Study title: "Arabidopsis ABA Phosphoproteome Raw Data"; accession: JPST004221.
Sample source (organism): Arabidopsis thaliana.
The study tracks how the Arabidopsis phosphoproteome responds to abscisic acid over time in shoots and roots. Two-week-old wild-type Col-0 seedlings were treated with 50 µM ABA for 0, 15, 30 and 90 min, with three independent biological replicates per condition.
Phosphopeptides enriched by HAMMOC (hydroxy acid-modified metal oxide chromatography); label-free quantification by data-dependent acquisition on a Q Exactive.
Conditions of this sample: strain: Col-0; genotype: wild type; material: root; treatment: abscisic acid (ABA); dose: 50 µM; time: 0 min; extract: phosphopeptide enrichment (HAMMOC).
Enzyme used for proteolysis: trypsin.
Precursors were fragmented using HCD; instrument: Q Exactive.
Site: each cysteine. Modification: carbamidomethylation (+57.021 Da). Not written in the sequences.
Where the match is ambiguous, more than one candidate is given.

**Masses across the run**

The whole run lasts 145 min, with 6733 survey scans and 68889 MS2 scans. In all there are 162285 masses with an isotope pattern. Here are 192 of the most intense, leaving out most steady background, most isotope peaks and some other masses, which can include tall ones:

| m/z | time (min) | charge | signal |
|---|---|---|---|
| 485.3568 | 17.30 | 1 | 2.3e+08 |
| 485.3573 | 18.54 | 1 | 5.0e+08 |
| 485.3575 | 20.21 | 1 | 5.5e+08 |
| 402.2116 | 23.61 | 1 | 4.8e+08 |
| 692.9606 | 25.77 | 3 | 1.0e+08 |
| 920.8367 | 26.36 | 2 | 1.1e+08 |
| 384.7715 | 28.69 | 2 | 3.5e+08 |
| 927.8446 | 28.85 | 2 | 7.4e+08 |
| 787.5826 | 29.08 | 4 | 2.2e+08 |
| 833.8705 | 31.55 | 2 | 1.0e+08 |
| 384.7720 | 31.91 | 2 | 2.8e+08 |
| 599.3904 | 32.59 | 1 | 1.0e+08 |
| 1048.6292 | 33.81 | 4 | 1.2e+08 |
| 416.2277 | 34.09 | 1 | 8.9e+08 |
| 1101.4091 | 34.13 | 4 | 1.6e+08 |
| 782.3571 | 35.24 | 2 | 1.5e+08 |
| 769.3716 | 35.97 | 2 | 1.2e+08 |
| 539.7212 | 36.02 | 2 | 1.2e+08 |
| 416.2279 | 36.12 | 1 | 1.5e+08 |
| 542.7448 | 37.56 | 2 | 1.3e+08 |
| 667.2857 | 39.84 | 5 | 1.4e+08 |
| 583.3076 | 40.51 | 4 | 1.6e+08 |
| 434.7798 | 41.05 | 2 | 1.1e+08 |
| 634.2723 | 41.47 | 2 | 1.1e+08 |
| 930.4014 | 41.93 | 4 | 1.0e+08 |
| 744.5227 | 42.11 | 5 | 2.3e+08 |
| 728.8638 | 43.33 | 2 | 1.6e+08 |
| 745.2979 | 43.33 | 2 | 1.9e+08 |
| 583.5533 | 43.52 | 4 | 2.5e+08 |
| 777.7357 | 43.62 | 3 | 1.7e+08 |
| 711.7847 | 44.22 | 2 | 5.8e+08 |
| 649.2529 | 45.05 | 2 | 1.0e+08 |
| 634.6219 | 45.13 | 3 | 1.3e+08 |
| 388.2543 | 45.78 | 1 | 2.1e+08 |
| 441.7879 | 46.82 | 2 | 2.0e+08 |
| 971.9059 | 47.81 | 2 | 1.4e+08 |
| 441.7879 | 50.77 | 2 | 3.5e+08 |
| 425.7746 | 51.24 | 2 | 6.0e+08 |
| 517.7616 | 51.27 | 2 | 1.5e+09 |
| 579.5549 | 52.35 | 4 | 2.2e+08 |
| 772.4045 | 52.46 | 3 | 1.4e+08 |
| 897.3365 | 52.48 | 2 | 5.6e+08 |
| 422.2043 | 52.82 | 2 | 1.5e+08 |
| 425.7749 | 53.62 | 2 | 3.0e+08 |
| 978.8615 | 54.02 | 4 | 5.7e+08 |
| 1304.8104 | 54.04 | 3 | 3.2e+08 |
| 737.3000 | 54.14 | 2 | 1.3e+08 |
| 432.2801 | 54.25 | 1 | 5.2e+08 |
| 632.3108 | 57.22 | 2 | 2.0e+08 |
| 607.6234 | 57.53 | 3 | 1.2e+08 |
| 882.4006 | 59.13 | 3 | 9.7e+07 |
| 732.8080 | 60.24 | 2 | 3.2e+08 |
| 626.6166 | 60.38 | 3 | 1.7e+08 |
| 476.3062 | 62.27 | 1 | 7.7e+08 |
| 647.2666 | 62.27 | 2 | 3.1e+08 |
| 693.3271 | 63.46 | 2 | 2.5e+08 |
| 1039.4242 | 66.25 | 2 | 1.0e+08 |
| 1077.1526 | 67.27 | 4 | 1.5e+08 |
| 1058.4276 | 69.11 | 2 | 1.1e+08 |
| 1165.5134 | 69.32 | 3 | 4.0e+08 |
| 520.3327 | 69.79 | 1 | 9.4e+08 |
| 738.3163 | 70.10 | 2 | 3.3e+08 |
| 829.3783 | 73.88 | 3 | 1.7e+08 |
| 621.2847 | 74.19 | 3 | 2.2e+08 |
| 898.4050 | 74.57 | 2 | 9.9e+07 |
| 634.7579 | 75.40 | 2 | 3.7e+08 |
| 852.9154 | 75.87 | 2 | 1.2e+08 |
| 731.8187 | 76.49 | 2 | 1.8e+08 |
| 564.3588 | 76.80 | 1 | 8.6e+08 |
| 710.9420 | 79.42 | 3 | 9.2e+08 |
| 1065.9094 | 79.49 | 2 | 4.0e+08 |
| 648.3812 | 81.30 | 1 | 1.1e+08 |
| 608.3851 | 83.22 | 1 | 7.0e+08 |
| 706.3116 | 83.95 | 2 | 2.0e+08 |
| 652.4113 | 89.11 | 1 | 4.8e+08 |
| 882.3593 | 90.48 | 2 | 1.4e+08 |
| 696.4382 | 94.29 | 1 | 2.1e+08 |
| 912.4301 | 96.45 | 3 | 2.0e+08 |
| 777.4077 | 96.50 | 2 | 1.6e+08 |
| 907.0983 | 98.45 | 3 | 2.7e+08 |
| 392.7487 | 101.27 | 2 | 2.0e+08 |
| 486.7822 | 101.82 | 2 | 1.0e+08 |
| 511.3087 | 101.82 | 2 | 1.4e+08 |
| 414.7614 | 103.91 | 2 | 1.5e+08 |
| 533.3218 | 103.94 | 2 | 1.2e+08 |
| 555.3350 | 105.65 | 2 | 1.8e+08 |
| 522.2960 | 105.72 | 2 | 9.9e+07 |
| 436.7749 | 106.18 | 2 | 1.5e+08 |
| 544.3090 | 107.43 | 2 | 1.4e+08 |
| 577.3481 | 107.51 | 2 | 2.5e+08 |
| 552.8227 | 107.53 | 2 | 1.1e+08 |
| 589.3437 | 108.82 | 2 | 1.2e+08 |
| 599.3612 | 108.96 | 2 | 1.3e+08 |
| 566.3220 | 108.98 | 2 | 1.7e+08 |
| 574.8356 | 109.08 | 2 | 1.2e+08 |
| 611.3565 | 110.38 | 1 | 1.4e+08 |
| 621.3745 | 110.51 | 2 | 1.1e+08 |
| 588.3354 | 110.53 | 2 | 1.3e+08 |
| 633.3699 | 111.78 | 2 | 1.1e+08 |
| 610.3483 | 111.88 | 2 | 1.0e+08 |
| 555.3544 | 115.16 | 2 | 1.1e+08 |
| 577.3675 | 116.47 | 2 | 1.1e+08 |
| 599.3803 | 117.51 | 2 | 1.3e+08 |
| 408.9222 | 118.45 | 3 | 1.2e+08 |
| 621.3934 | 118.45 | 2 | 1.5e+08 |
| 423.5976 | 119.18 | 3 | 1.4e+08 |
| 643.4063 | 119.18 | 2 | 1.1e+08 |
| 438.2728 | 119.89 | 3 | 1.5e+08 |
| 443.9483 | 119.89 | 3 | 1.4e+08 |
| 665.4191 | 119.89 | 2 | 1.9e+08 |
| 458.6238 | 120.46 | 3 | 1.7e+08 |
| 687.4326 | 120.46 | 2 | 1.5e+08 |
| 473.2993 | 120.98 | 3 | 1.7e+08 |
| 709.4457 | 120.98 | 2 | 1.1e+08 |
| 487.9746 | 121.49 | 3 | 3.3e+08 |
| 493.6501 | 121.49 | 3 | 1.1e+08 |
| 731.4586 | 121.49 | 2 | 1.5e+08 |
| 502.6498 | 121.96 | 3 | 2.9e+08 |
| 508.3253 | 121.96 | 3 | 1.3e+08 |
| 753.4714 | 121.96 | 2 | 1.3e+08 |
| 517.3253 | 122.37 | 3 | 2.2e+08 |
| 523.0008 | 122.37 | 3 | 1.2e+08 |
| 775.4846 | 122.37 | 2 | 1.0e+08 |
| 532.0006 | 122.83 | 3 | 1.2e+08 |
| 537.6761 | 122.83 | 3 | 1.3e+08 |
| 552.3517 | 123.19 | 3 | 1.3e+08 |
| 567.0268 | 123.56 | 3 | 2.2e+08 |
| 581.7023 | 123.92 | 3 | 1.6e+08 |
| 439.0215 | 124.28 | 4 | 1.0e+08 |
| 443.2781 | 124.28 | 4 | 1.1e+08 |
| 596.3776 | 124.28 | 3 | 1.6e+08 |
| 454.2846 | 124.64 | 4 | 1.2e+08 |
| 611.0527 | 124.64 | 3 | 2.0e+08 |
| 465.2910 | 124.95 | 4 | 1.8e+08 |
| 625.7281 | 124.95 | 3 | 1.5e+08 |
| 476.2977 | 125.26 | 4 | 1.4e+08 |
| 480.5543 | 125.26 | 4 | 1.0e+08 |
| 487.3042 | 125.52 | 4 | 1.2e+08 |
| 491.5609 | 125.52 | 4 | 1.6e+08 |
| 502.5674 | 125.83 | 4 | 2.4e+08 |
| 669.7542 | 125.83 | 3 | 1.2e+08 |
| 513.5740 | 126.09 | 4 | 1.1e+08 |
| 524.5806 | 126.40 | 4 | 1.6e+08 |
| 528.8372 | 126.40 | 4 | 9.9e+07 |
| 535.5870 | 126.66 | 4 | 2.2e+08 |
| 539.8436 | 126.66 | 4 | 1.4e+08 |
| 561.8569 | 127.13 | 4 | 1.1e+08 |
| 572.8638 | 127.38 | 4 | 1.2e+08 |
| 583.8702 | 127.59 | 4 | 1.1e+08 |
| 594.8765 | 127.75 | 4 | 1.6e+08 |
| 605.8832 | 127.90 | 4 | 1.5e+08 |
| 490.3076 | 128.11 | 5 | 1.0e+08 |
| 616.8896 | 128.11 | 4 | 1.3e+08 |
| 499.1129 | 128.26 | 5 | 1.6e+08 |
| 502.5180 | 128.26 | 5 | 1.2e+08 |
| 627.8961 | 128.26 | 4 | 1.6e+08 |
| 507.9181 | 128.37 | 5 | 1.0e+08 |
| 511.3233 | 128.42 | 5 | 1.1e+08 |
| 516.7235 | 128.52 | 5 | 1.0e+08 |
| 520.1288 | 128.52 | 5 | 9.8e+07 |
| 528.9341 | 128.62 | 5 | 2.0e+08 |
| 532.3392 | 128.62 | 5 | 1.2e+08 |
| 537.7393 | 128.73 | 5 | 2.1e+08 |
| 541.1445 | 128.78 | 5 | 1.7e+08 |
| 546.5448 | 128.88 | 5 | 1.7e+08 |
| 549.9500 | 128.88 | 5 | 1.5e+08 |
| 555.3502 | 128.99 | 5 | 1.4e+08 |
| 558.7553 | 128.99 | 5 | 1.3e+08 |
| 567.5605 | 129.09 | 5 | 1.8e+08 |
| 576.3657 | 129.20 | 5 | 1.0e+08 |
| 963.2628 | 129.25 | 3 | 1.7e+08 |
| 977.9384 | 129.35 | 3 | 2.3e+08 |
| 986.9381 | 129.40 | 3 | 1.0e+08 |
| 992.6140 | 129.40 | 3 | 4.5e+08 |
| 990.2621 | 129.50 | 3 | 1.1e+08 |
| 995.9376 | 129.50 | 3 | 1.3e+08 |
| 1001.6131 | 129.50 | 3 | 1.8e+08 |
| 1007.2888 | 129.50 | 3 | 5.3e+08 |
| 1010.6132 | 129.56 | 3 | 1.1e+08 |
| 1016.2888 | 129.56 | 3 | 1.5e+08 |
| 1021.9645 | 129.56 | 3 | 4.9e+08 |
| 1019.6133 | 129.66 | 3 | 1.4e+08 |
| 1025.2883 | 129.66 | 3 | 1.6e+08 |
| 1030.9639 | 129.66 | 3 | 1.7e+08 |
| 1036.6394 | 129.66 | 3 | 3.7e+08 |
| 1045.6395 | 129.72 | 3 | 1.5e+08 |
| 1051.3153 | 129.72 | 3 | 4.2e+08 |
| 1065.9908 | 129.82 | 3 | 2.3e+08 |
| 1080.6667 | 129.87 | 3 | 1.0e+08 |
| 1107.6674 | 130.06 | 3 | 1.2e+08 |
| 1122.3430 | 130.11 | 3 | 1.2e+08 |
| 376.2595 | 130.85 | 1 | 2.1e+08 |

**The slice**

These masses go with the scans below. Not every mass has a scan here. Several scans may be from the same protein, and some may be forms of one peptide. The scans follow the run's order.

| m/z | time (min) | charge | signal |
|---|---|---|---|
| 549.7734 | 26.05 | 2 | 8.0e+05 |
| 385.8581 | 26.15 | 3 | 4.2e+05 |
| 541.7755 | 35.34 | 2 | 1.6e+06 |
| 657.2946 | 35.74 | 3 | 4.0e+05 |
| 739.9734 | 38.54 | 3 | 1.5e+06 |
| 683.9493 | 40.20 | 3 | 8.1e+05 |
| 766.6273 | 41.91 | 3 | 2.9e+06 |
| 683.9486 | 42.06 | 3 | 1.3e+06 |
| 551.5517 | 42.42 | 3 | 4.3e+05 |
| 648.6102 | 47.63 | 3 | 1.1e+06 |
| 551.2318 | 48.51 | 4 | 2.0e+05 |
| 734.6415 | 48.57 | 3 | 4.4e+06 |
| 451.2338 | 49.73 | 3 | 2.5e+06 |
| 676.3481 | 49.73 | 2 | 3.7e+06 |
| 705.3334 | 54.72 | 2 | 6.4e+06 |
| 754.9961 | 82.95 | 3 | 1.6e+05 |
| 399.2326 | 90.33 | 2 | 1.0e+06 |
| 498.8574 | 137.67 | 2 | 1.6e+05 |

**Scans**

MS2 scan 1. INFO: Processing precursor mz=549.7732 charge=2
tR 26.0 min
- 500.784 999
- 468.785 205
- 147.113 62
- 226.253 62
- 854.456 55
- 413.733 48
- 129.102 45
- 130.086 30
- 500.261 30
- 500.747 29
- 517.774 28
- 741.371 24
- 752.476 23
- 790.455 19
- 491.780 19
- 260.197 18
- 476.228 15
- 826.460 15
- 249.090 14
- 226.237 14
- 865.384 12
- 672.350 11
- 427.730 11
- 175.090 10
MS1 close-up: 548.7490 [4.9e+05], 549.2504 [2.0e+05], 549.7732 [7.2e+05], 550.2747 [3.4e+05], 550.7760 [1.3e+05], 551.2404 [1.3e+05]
Candidate: TM[Oxidation]ARPVS[Phospho]IK
Confidence in the match: almost certain, 99%
From: Uncharacterized protein T10D10.3 (T10D10.3, Q9C9E8)
Matched peaks: y1-H2O = 129.102 | y1-NH3 = 130.086 | y1 = 147.113 | b2 = 249.090 | y2 = 260.197 | b8-H3PO4^2 = 427.730 | b4 = 476.228 | precursor-H3PO4^2 = 500.784 | precursor-CH4SO^2 = 517.774 | b6 = 672.350 | b7-H3PO4 = 741.371 | y7-H3PO4 = 752.476 | b8-H3PO4 = 854.456

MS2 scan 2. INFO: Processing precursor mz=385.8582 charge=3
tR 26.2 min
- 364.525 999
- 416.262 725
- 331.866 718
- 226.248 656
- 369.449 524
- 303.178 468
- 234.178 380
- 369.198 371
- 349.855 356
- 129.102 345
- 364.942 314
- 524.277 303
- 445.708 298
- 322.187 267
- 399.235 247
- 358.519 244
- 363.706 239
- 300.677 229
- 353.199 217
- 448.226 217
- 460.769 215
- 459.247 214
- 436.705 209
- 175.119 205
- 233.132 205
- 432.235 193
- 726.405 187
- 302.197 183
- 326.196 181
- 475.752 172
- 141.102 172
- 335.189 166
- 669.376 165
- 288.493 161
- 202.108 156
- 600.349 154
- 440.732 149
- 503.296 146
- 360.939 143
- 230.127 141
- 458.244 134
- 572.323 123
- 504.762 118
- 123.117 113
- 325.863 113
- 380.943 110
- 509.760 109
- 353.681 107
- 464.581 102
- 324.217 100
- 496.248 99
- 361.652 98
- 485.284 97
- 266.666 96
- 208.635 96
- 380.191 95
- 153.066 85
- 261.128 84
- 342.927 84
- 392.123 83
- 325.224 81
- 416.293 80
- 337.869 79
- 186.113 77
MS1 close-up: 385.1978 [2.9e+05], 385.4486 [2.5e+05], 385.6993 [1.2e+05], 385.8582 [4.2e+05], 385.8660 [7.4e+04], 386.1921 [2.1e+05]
Candidate: M[Oxidation]IKS[Phospho]PSLQR
Confidence in the match: almost certain, 99%
From: ABC transporter B family member 20 (ABCB20, Q9M3B9)
Matched peaks: y1 = 175.119 | b3-H2O^2 = 186.113 | y3^2 = 208.635 | a2 = 233.132 | b2 = 261.128 | y5^2 = 300.677 | y2 = 303.178 | b3-CH4SO = 325.224 | y6-H3PO4^2 = 335.189 | precursor-H3PO4^3 = 353.199 | b6-H2O^2 = 361.652 | precursor-CH4SO^3 = 364.525 | y3-NH3 = 399.235 | y3 = 416.262 | y7^2 = 448.226 | b4-H3PO4 = 458.244 | y4-H2O = 485.284 | y8-NH3^2 = 496.248 | y4 = 503.296 | y8^2 = 504.762 | y5 = 600.349

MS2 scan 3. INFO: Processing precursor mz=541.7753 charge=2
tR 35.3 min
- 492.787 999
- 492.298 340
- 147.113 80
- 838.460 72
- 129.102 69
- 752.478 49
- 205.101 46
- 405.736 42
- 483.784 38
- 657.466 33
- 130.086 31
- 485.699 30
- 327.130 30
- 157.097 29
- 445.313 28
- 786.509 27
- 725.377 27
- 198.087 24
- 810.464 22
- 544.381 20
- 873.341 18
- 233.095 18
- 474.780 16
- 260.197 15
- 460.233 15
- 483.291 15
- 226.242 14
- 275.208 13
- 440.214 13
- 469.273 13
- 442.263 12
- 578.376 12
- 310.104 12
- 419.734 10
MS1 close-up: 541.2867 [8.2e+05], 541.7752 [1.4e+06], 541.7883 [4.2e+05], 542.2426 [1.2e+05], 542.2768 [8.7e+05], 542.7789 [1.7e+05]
Compared with scan 1, this peptide measures about 16.00 Da lighter. Recurring here: scan 1's y1 and y2. Shifted by that mass: that scan's b2 to 233.095, b4 to 460.233.
Candidate: TMARPVS[Phospho]IK
Confidence in the match: almost certain, 99%
From: Uncharacterized protein T10D10.3 (T10D10.3, Q9C9E8)
Matched peaks: y1-H2O = 129.102 | y1-NH3 = 130.086 | y1 = 147.113 | a2 = 205.101 | b2 = 233.095 | y2 = 260.197 | b8-H3PO4^2 = 419.734 | y8-H3PO4^2 = 442.263 | b4 = 460.233 | precursor-H3PO4^2 = 492.787 | b7-H3PO4 = 725.377 | y7-H3PO4 = 752.478 | b8-H3PO4 = 838.460

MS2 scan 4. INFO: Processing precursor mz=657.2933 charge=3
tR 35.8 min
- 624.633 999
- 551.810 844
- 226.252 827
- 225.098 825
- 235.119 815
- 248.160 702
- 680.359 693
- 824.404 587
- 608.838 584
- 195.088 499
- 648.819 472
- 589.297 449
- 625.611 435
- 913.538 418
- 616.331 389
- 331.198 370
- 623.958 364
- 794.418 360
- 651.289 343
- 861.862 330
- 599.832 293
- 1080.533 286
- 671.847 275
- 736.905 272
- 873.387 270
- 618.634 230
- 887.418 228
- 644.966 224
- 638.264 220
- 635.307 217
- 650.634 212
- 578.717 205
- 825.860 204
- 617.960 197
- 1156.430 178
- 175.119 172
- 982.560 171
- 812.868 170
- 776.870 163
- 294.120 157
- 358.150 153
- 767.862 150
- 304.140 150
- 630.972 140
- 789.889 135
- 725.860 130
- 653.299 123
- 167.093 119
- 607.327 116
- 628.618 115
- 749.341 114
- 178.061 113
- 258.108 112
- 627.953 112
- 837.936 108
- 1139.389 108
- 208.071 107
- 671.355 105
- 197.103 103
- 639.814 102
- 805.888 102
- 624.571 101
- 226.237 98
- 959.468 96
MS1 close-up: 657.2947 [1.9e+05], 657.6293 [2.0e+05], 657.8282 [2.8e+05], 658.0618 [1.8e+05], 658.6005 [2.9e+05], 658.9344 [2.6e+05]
Candidate: SHS[Phospho]QTFSRPLSSPDDTK
Confidence in the match: highly likely, 85%
From: ABC transporter B family member 20 (ABCB20, Q9M3B9)
Matched peaks: a2 = 197.103 | b2 = 225.098 | y2 = 248.160 | b3-H3PO4 = 294.120 | precursor-H3PO4^3 = 624.633 | precursor-H2O^3 = 651.289 | y13^2 = 725.860 | y7 = 749.341 | y14^2 = 789.889 | b15-H3PO4^2 = 812.868 | y15-H3PO4^2 = 824.404 | b15^2 = 861.862 | y15^2 = 873.387 | y9 = 959.468

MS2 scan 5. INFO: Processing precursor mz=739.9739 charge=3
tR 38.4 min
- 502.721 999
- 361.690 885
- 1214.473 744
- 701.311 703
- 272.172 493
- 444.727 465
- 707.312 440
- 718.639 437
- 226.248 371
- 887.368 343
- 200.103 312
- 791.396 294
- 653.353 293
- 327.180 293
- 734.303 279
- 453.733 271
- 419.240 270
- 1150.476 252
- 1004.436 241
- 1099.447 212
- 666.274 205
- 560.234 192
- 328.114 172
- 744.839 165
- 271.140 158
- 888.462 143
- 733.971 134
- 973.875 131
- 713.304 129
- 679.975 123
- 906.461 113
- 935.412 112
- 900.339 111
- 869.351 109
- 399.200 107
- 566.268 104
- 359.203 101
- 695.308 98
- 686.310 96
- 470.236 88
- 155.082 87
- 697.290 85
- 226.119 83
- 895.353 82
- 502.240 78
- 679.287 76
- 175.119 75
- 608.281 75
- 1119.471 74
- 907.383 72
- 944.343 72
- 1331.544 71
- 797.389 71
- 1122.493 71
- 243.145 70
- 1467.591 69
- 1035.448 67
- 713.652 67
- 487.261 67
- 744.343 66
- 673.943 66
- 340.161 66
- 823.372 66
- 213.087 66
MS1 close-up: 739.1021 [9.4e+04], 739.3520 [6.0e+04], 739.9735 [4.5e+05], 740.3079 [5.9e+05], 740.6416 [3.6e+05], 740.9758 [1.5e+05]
Candidate: GAAASAHM[Oxidation]SSPDDPSS[Phospho]PHFPR
Confidence in the match: more likely than not, 80%
Competing matches: GAAASAHM[Oxidation]SSPDDPS[Phospho]SPHFPR, less likely, 20%
From: hypothetical protein (AT9943_LOCUS14237, A0A7G2ET70)
Matched peaks, taking the likeliest candidate: y1 = 175.119 | b3 = 200.103 | int PD = 213.087 | a4 = 243.145 | b4 = 271.140 | y2 = 272.172 | y5^2 = 327.180 | int PDD = 328.114 | b5-H2O = 340.161 | y6-H3PO4^2 = 361.690 | y3 = 419.240 | y8-H3PO4^2 = 453.733 | y8^2 = 502.721 | y9^2 = 560.234 | b7 = 566.268 | y5 = 653.353 | y11^2 = 666.274 | y19^3 = 697.290 | precursor-H3PO4^3 = 707.312 | b8 = 713.304 | precursor-CH4SO^3 = 718.639 | precursor-H2O^3 = 733.971 | precursor-NH3^3 = 734.303 | b10-CH4SO = 823.372 | b10-H2O = 869.351 | b10 = 887.368 | y15^2 = 895.353 | b18^2 = 900.339 | y8-H3PO4 = 906.461 | y7 = 907.383 | b19^2 = 973.875 | y8 = 1004.436 | b12-CH4SO = 1035.448 | b12 = 1099.447 | y9 = 1119.471 | b13-CH4SO = 1150.476 | b13 = 1214.473 | y11 = 1331.544 | b16-H3PO4 = 1467.591

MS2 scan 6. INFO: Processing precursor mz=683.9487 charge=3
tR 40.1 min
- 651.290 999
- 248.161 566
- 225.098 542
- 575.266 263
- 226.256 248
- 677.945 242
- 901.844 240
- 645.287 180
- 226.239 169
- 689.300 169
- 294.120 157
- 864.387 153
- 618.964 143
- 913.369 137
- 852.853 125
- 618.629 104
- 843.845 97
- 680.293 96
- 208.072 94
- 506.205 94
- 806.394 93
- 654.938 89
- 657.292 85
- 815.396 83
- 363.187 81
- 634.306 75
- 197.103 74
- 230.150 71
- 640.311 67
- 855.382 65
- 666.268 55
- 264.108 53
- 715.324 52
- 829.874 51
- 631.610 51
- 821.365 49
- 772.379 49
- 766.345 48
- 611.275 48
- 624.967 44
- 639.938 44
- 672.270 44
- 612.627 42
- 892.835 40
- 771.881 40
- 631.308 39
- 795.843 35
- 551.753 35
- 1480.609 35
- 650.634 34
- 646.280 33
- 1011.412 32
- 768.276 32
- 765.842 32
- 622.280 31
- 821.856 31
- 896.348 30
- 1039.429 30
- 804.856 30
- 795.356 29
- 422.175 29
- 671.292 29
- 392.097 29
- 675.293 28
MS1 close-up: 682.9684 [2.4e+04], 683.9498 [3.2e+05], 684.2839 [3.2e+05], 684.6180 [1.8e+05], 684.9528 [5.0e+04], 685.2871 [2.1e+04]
Compared with scan 4, the neutral mass is about 79.97 Da heavier. The peaks in common include scan 4's b2 and y2. Shifted by that mass, divided by the ion's charge: scan 4's b15^2 to 901.844, y9 to 1039.429, y13^2 to 765.842, y14^2 to 829.874, y15^2 to 913.369.
Candidate: SHS[Phospho]QTFSRPLSS[Phospho]PDDTK
Confidence in the match: more likely than not, 80%
Competing matches: SHS[Phospho]QTFSRPLS[Phospho]SPDDTK, less likely, 20%
From: ABC transporter B family member 20 (ABCB20, Q9M3B9)
Matched peaks, taking the likeliest candidate: a2 = 197.103 | b2 = 225.098 | y2-H2O = 230.150 | y2 = 248.161 | b3-H3PO4 = 294.120 | y3 = 363.187 | b3 = 392.097 | b4-H3PO4 = 422.175 | b8^2 = 506.205 | y5 = 575.266 | b10^2 = 611.275 | b11-NH3^2 = 646.280 | precursor-H3PO4^3 = 651.290 | y16^3 = 654.938 | precursor-H2O^3 = 677.945 | b12-H3PO4^2 = 689.300 | y12^2 = 715.324 | y13^2 = 765.842 | y13^2 13C = 766.345 | b6 = 768.276 | y14-NH3^2 = 821.365 | y14^2 = 829.874 | b15-H3PO4^2 = 852.853 | y15-H3PO4^2 = 864.387 | b15-H2O^2 = 892.835 | b15^2 = 901.844 | y15^2 = 913.369 | b8 = 1011.412 | y9 = 1039.429

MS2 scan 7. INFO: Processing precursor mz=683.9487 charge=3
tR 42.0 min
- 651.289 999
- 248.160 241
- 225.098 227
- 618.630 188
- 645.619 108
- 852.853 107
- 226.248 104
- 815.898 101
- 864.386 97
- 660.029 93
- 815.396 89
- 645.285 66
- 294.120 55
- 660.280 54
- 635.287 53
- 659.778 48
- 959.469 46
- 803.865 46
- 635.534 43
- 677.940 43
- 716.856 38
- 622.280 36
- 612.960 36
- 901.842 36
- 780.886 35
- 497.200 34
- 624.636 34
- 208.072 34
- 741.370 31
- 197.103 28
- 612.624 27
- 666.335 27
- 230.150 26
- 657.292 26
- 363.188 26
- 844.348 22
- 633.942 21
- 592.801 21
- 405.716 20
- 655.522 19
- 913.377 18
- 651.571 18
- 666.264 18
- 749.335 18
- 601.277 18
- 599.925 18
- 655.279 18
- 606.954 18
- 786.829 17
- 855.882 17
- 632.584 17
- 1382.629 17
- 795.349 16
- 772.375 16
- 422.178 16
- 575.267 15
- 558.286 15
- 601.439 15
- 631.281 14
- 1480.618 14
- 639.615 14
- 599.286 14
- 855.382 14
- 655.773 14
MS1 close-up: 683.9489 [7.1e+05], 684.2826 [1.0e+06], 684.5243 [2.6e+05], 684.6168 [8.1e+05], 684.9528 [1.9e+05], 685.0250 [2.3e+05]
Relative to scan 4, this peptide measures about 79.97 Da heavier. Recurring here: scan 4's b2, y2, y7 and y9. Moved by the same mass, divided by the ion's charge: scan 4's b15^2 to 901.842, y15^2 to 913.377.
Candidate: SHS[Phospho]QTFS[Phospho]RPLSSPDDTK
Confidence in the match: almost certain, 98%
From: ABC transporter B family member 20 (ABCB20, Q9M3B9)
Matched peaks: a2 = 197.103 | b2 = 225.098 | y2-H2O = 230.150 | y2 = 248.160 | b3-H3PO4 = 294.120 | y3 = 363.188 | b4-H3PO4 = 422.178 | b8-H3PO4^2 = 497.200 | y10^2 = 558.286 | y5 = 575.267 | y11-H3PO4^2 = 592.801 | precursor-H3PO4^3 = 651.289 | y12-H3PO4^2 = 666.335 | precursor-H2O^3 = 677.940 | y13-H3PO4^2 = 716.856 | y7 = 749.335 | y14-H3PO4^2 = 780.886 | b15-H3PO4^2 = 852.853 | y15-H3PO4^2 = 864.386 | b15^2 = 901.842 | y15^2 = 913.377 | y9 = 959.469

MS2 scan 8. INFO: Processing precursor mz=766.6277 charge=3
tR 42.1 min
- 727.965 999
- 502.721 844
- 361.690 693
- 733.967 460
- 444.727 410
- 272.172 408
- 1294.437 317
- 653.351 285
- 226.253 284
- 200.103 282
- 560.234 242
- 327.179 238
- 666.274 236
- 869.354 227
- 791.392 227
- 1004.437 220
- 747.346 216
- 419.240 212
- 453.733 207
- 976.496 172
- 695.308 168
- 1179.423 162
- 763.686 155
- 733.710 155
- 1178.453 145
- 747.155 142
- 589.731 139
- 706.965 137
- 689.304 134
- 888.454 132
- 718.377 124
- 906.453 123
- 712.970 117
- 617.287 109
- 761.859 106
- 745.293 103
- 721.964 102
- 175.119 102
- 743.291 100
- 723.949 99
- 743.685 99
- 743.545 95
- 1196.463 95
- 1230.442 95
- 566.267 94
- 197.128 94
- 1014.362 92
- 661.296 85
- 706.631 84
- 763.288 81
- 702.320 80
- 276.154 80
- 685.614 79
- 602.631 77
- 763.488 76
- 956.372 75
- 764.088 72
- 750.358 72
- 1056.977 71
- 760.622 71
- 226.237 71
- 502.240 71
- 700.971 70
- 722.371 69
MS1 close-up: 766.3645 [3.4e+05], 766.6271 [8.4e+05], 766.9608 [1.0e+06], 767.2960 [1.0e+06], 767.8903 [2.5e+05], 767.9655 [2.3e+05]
Candidate: GAAASAHM[Oxidation]SS[Phospho]PDDPSS[Phospho]PHFPR
Confidence in the match: more likely than not, 80%
Competing matches: GAAASAHM[Oxidation]S[Phospho]SPDDPSS[Phospho]PHFPR, less likely, 15%
From: hypothetical protein (AT9943_LOCUS14237, A0A7G2ET70)
Matched peaks, taking the likeliest candidate: y1 = 175.119 | b3 = 200.103 | y2 = 272.172 | y5^2 = 327.179 | y6-H3PO4^2 = 361.690 | y3 = 419.240 | y8-H3PO4^2 = 453.733 | y8^2 = 502.721 | y9^2 = 560.234 | b7 = 566.267 | y11-H3PO4^2 = 617.287 | y5 = 653.351 | y11^2 = 666.274 | y6-H3PO4 = 722.371 | precursor-H3PO4^3 = 733.967 | precursor-CH4SO^3 = 745.293 | precursor-H2O^3 = 760.622 | b10-H3PO4 = 869.354 | y8-H3PO4 = 906.453 | y8 = 1004.437 | y17^2 = 1014.362 | b12 = 1179.423 | b13-H3PO4 = 1196.463 | b13-CH4SO = 1230.442 | b13 = 1294.437

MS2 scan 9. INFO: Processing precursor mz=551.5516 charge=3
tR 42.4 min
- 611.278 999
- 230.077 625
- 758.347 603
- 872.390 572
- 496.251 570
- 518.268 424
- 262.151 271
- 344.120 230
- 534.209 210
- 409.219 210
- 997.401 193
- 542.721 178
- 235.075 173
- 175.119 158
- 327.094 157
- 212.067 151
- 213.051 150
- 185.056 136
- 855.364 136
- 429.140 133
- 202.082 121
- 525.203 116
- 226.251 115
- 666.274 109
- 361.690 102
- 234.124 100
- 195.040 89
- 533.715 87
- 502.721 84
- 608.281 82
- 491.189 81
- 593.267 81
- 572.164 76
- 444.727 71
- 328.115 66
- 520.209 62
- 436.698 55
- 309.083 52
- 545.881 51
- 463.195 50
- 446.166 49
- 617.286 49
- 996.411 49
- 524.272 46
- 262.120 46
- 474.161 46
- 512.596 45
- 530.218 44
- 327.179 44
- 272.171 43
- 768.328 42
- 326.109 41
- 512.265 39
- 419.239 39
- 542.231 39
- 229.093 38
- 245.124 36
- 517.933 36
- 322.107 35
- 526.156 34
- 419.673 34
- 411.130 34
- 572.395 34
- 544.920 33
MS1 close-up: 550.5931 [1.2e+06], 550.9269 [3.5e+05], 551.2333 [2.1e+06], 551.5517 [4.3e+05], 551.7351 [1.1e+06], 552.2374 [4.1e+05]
Candidate: M[Oxidation]SSPDDPSS[Phospho]PHFPR
Confidence in the match: about even, 60%
From: hypothetical protein (AT9943_LOCUS14237, A0A7G2ET70), if the peptide is right
Matched peaks: y1 = 175.119 | b2 = 235.075 | y2 = 272.171 | b3 = 322.107 | y5^2 = 327.179 | y6-H3PO4^2 = 361.690 | y3 = 419.239 | y8^2 = 502.721 | precursor-CH4SO^3 = 530.218 | precursor-NH3^3 = 545.881 | y11-H3PO4^2 = 617.286 | y11^2 = 666.274

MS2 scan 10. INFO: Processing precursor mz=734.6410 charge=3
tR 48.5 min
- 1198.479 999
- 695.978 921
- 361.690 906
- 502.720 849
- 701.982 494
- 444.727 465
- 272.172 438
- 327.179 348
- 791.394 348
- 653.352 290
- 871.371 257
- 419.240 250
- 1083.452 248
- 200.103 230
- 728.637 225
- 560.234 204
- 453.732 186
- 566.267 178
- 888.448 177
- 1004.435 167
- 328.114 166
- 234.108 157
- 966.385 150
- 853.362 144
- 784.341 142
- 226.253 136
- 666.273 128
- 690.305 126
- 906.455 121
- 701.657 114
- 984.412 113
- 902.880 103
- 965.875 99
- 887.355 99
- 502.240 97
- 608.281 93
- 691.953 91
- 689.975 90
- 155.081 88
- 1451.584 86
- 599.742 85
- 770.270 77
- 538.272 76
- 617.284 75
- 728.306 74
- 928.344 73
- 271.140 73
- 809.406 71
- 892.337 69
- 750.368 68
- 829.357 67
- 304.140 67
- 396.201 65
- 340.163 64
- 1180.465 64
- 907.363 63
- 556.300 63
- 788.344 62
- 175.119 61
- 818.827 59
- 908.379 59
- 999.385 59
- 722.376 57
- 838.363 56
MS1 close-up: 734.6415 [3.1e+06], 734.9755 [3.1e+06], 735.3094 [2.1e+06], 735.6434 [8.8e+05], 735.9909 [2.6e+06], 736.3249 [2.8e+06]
Candidate: GAAASAHMSSPDDPSS[Phospho]PHFPR
Confidence in the match: highly likely, 95%
From: hypothetical protein (AT9943_LOCUS14237, A0A7G2ET70)
Matched peaks: y1 = 175.119 | b3 = 200.103 | b4 = 271.140 | y2 = 272.172 | y5^2 = 327.179 | int PDD = 328.114 | b5-H2O = 340.163 | y6-H3PO4^2 = 361.690 | y3 = 419.240 | y8-H3PO4^2 = 453.732 | y8^2 = 502.720 | a7 = 538.272 | y4 = 556.300 | y9^2 = 560.234 | b7 = 566.267 | b13^2 = 599.742 | y11-H3PO4^2 = 617.284 | y5 = 653.352 | y11^2 = 666.273 | y19^3 = 691.953 | precursor-H3PO4^3 = 701.982 | y6-H3PO4 = 722.376 | precursor-H2O^3 = 728.637 | b9 = 784.341 | y7-H3PO4 = 809.406 | y14^2 = 818.827 | y15-H3PO4^2 = 838.363 | b10-H2O = 853.362 | b10 = 871.371 | y15^2 = 887.355 | b18^2 = 892.337 | y8-H3PO4 = 906.455 | b19^2 = 965.875 | y17^2 = 966.385 | y8 = 1004.435 | b12 = 1083.452 | b13-H2O = 1180.465 | b13 = 1198.479 | b16-H3PO4 = 1451.584

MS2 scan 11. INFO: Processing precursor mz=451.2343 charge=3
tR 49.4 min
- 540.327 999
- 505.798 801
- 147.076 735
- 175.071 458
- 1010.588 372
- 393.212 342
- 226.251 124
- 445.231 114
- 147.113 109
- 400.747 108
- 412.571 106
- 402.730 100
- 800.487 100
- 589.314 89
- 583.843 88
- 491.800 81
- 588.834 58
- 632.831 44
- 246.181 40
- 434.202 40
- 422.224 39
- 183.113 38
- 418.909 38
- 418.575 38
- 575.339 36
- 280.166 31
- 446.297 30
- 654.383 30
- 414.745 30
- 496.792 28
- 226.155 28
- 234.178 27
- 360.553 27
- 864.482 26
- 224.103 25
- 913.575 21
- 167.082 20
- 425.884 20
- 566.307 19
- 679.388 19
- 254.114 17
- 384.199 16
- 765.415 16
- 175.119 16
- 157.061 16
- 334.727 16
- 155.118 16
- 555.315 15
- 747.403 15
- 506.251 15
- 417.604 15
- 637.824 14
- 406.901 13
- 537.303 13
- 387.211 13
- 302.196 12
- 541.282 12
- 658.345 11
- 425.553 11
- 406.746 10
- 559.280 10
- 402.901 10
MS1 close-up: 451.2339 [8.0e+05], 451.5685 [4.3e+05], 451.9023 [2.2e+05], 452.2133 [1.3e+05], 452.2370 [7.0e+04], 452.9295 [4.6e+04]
Candidate: SSPS[Phospho]LPKETVVK
Confidence in the match: almost certain, 99%
From: Transducin/WD40 repeat-like superfamily protein (DAW1, F4JN30)
Matched peaks: a2 = 147.076 | y1 = 147.113 | b2-H2O = 157.061 | b2 = 175.071 | int PK = 226.155 | y2 = 246.181 | b3-H2O = 254.114 | y10^3 = 393.212 | y7^2 = 400.747 | precursor-H3PO4^3 = 418.575 | precursor-H3PO4^3 13C = 418.909 | y11^3 = 422.224 | precursor-H2O^3 = 445.231 | y4 = 446.297 | y9-H3PO4^2 = 491.800 | y10-H3PO4^2 = 540.327 | int PKETV = 555.315 | y5 = 575.339 | y11-H3PO4^2 = 583.843 | y10^2 = 589.314 | y11^2 = 632.831 | int PKETVV = 654.383 | y7 = 800.487 | y8 = 913.575

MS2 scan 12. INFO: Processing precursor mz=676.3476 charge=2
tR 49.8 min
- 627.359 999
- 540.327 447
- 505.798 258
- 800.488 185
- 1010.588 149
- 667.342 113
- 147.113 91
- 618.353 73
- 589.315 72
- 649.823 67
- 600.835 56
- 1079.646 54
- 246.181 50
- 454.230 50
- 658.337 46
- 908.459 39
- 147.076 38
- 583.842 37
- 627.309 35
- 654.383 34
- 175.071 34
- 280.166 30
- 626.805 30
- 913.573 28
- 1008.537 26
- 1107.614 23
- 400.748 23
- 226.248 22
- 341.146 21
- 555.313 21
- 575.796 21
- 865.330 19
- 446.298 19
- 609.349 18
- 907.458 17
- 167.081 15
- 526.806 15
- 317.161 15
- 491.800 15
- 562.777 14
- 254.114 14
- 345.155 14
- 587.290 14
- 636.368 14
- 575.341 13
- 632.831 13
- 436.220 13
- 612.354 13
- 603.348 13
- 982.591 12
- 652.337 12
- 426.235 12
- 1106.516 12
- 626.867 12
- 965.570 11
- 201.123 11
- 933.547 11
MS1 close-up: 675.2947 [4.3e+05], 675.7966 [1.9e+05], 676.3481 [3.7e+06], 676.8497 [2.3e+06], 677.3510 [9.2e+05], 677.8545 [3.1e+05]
Same neutral mass as scan 11, in a different charge state and at about the same time. Recurring here: that scan's y2, y4, y5, y7, y7^2, y8, y10^2 and y11^2.
Candidate: SSPS[Phospho]LPKETVVK
Confidence in the match: almost certain, 99%
From: Transducin/WD40 repeat-like superfamily protein (DAW1, F4JN30)
Matched peaks: a2 = 147.076 | y1 = 147.113 | b2 = 175.071 | int TV = 201.123 | y2 = 246.181 | b3-H2O = 254.114 | b4-H3PO4 = 341.146 | y7^2 = 400.748 | y4 = 446.298 | b5-H3PO4 = 454.230 | y9-H3PO4^2 = 491.800 | y10-H3PO4^2 = 540.327 | int PKETV = 555.313 | y5 = 575.341 | y11-H3PO4^2 = 583.842 | y10^2 = 589.315 | precursor-H3PO4^2 = 627.359 | y11^2 = 632.831 | int PKETVV = 654.383 | precursor-H2O^2 = 667.342 | y7 = 800.488 | y8 = 913.573 | y9-H3PO4 = 982.591 | b10-H3PO4 = 1008.537 | y10-H3PO4 = 1079.646 | b10 = 1106.516 | b11-H3PO4 = 1107.614

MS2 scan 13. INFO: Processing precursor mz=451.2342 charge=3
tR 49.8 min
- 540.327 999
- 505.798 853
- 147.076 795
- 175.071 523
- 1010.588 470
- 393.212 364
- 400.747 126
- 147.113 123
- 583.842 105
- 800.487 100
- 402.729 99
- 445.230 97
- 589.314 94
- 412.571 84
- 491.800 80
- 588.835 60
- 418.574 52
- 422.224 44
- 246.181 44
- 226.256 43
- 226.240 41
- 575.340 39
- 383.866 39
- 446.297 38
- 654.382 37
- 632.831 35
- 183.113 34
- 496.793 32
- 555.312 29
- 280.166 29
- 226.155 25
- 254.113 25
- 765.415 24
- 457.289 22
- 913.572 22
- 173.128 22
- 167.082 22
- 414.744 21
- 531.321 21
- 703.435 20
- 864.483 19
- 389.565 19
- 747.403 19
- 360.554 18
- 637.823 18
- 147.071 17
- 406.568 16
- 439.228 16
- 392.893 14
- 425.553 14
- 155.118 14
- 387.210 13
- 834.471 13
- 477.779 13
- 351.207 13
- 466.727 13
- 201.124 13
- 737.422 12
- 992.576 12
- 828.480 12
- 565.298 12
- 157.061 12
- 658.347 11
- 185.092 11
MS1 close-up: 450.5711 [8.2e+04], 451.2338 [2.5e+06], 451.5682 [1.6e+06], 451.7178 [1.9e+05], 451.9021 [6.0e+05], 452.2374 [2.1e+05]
Same neutral mass as scan 12, at another charge and at about the same time. Recurring here: scan 12's y2, y4, y5, y7, y7^2, y8, y10^2 and y11^2.
Candidate: SSPS[Phospho]LPKETVVK
Confidence in the match: almost certain, 99%
From: Transducin/WD40 repeat-like superfamily protein (DAW1, F4JN30)
Matched peaks: a2 = 147.076 | y1 = 147.113 | b2-H2O = 157.061 | int SP-H2O = 167.082 | y3^2 = 173.128 | b2 = 175.071 | int TV-H2O = 183.113 | int SP = 185.092 | int TV = 201.124 | int PK = 226.155 | y2 = 246.181 | b3-H2O = 254.113 | y10^3 = 393.212 | y7^2 = 400.747 | precursor-H3PO4^3 = 418.574 | y11^3 = 422.224 | precursor-H2O^3 = 445.230 | y4 = 446.297 | y8^2 = 457.289 | y9-H3PO4^2 = 491.800 | y10-H3PO4^2 = 540.327 | int PKETV = 555.312 | y5 = 575.340 | y11-H3PO4^2 = 583.842 | y10^2 = 589.314 | y11^2 = 632.831 | int PKETVV = 654.382 | y6 = 703.435 | y7 = 800.487 | y8 = 913.572

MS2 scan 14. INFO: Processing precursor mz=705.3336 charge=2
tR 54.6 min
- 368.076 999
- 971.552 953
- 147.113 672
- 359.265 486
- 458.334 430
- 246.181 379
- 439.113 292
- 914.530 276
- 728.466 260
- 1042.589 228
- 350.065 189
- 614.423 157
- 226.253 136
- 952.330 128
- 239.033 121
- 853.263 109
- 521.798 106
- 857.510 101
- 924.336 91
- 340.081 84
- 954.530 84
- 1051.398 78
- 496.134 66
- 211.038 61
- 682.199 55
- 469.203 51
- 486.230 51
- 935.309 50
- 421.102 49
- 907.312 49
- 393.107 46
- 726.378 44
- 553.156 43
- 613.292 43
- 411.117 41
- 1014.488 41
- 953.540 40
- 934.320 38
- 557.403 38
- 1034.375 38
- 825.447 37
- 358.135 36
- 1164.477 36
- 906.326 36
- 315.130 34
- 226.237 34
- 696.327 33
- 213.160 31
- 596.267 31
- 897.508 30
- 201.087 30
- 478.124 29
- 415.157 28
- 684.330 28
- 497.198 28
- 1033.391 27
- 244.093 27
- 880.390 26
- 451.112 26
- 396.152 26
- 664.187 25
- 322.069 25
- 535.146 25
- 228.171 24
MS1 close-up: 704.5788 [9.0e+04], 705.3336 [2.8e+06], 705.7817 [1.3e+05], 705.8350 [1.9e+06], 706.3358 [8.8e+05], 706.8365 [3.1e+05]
Candidate: unknown

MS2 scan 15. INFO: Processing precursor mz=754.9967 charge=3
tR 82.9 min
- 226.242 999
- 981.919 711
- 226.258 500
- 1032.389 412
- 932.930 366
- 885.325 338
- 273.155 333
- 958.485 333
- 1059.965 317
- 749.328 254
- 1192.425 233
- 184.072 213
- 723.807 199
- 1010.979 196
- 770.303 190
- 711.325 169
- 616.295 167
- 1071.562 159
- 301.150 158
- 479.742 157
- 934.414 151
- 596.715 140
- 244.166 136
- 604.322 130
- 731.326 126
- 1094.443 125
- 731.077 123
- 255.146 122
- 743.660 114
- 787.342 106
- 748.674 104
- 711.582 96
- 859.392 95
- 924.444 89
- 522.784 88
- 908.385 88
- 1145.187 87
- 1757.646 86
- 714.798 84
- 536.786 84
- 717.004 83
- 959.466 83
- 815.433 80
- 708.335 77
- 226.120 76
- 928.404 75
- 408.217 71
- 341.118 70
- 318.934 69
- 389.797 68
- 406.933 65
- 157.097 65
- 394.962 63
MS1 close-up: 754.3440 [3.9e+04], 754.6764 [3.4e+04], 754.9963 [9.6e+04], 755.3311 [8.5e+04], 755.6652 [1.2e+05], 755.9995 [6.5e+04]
Candidate: GSGVFRPQELCFDTEES[Phospho]PK
Confidence in the match: almost certain, 98%
From: ABC transporter B family member 20 (ABCB20, Q9M3B9)
Matched peaks: y3-H3PO4^2 = 157.097 | b3-H2O = 184.072 | int PQ = 226.120 | y2 = 244.166 | a4 = 273.155 | b4 = 301.150 | b9^2 = 479.742 | y9^2 = 596.715 | b6 = 604.322 | b11^2 = 616.295 | precursor-NH3^3 = 749.328 | y6 = 770.303 | y7-H3PO4 = 787.342 | y14-H3PO4^2 = 859.392 | y7 = 885.325 | y14^2 = 908.385 | y15-H3PO4^2 = 932.930 | y8-H3PO4 = 934.414 | b9 = 958.485 | y15^2 = 981.919 | y17-H3PO4^2 = 1010.979 | y8 = 1032.389 | y17^2 = 1059.965 | b10 = 1071.562 | y9-H3PO4 = 1094.443 | y9 = 1192.425

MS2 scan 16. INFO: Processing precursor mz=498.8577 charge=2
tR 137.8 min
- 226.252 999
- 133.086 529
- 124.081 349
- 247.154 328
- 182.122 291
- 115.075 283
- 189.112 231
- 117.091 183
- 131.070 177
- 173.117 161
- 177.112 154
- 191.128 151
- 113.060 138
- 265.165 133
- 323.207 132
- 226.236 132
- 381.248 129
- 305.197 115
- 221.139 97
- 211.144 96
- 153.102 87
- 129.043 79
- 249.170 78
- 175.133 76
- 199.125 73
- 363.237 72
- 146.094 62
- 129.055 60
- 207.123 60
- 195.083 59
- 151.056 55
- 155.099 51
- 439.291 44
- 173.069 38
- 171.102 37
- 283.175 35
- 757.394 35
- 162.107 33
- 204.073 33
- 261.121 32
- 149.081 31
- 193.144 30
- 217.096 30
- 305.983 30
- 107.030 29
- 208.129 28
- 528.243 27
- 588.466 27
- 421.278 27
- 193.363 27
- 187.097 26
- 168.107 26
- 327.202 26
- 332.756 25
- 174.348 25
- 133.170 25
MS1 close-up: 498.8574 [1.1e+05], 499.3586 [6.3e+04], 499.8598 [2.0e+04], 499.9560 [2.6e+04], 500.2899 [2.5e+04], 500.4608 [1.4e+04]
Candidate: unassigned

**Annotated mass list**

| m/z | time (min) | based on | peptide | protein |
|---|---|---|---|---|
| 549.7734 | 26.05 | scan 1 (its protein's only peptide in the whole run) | TM[Oxidation]ARPVS[Phospho]IK | T10D10.3 (rests on one peptide) |
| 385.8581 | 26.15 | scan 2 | M[Oxidation]IKS[Phospho]PSLQR | ABCB20 |
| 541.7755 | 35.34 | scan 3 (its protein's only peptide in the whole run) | TMARPVS[Phospho]IK | T10D10.3 (rests on one peptide) |
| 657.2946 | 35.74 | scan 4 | SHS[Phospho]QTFSRPLSSPDDTK | ABCB20 |
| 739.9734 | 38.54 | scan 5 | GAAASAHM[Oxidation]SSPDDPSS[Phospho]PHFPR (site uncertain) | hypothetical protein (A0A7G2ET70) |
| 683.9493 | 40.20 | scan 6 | SHS[Phospho]QTFSRPLSS[Phospho]PDDTK (site uncertain) | ABCB20 |
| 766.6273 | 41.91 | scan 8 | GAAASAHM[Oxidation]SS[Phospho]PDDPSS[Phospho]PHFPR (site uncertain) | hypothetical protein (A0A7G2ET70) |
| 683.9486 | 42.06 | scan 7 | SHS[Phospho]QTFS[Phospho]RPLSSPDDTK | ABCB20 |
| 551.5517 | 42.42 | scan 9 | M[Oxidation]SSPDDPSS[Phospho]PHFPR (uncertain) | hypothetical protein (A0A7G2ET70), if the peptide is right |
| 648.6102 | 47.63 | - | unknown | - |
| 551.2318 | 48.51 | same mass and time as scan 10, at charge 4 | GAAASAHMSSPDDPSS[Phospho]PHFPR | hypothetical protein (A0A7G2ET70) |
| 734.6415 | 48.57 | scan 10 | GAAASAHMSSPDDPSS[Phospho]PHFPR | hypothetical protein (A0A7G2ET70) |
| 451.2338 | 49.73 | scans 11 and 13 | SSPS[Phospho]LPKETVVK | DAW1 |
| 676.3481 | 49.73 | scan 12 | SSPS[Phospho]LPKETVVK | DAW1 |
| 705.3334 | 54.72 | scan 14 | unknown | - |
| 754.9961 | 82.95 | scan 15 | GSGVFRPQELCFDTEES[Phospho]PK | ABCB20 |
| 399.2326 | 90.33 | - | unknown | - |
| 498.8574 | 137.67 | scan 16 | unknown | - |

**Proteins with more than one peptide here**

- Scans 2, 4, 6, 7 and 15: 3 peptides of ABC transporter B family member 20 (ABCB20, Q9M3B9). These scans cover residues 690-717 and 789-805 of its 1408 residues.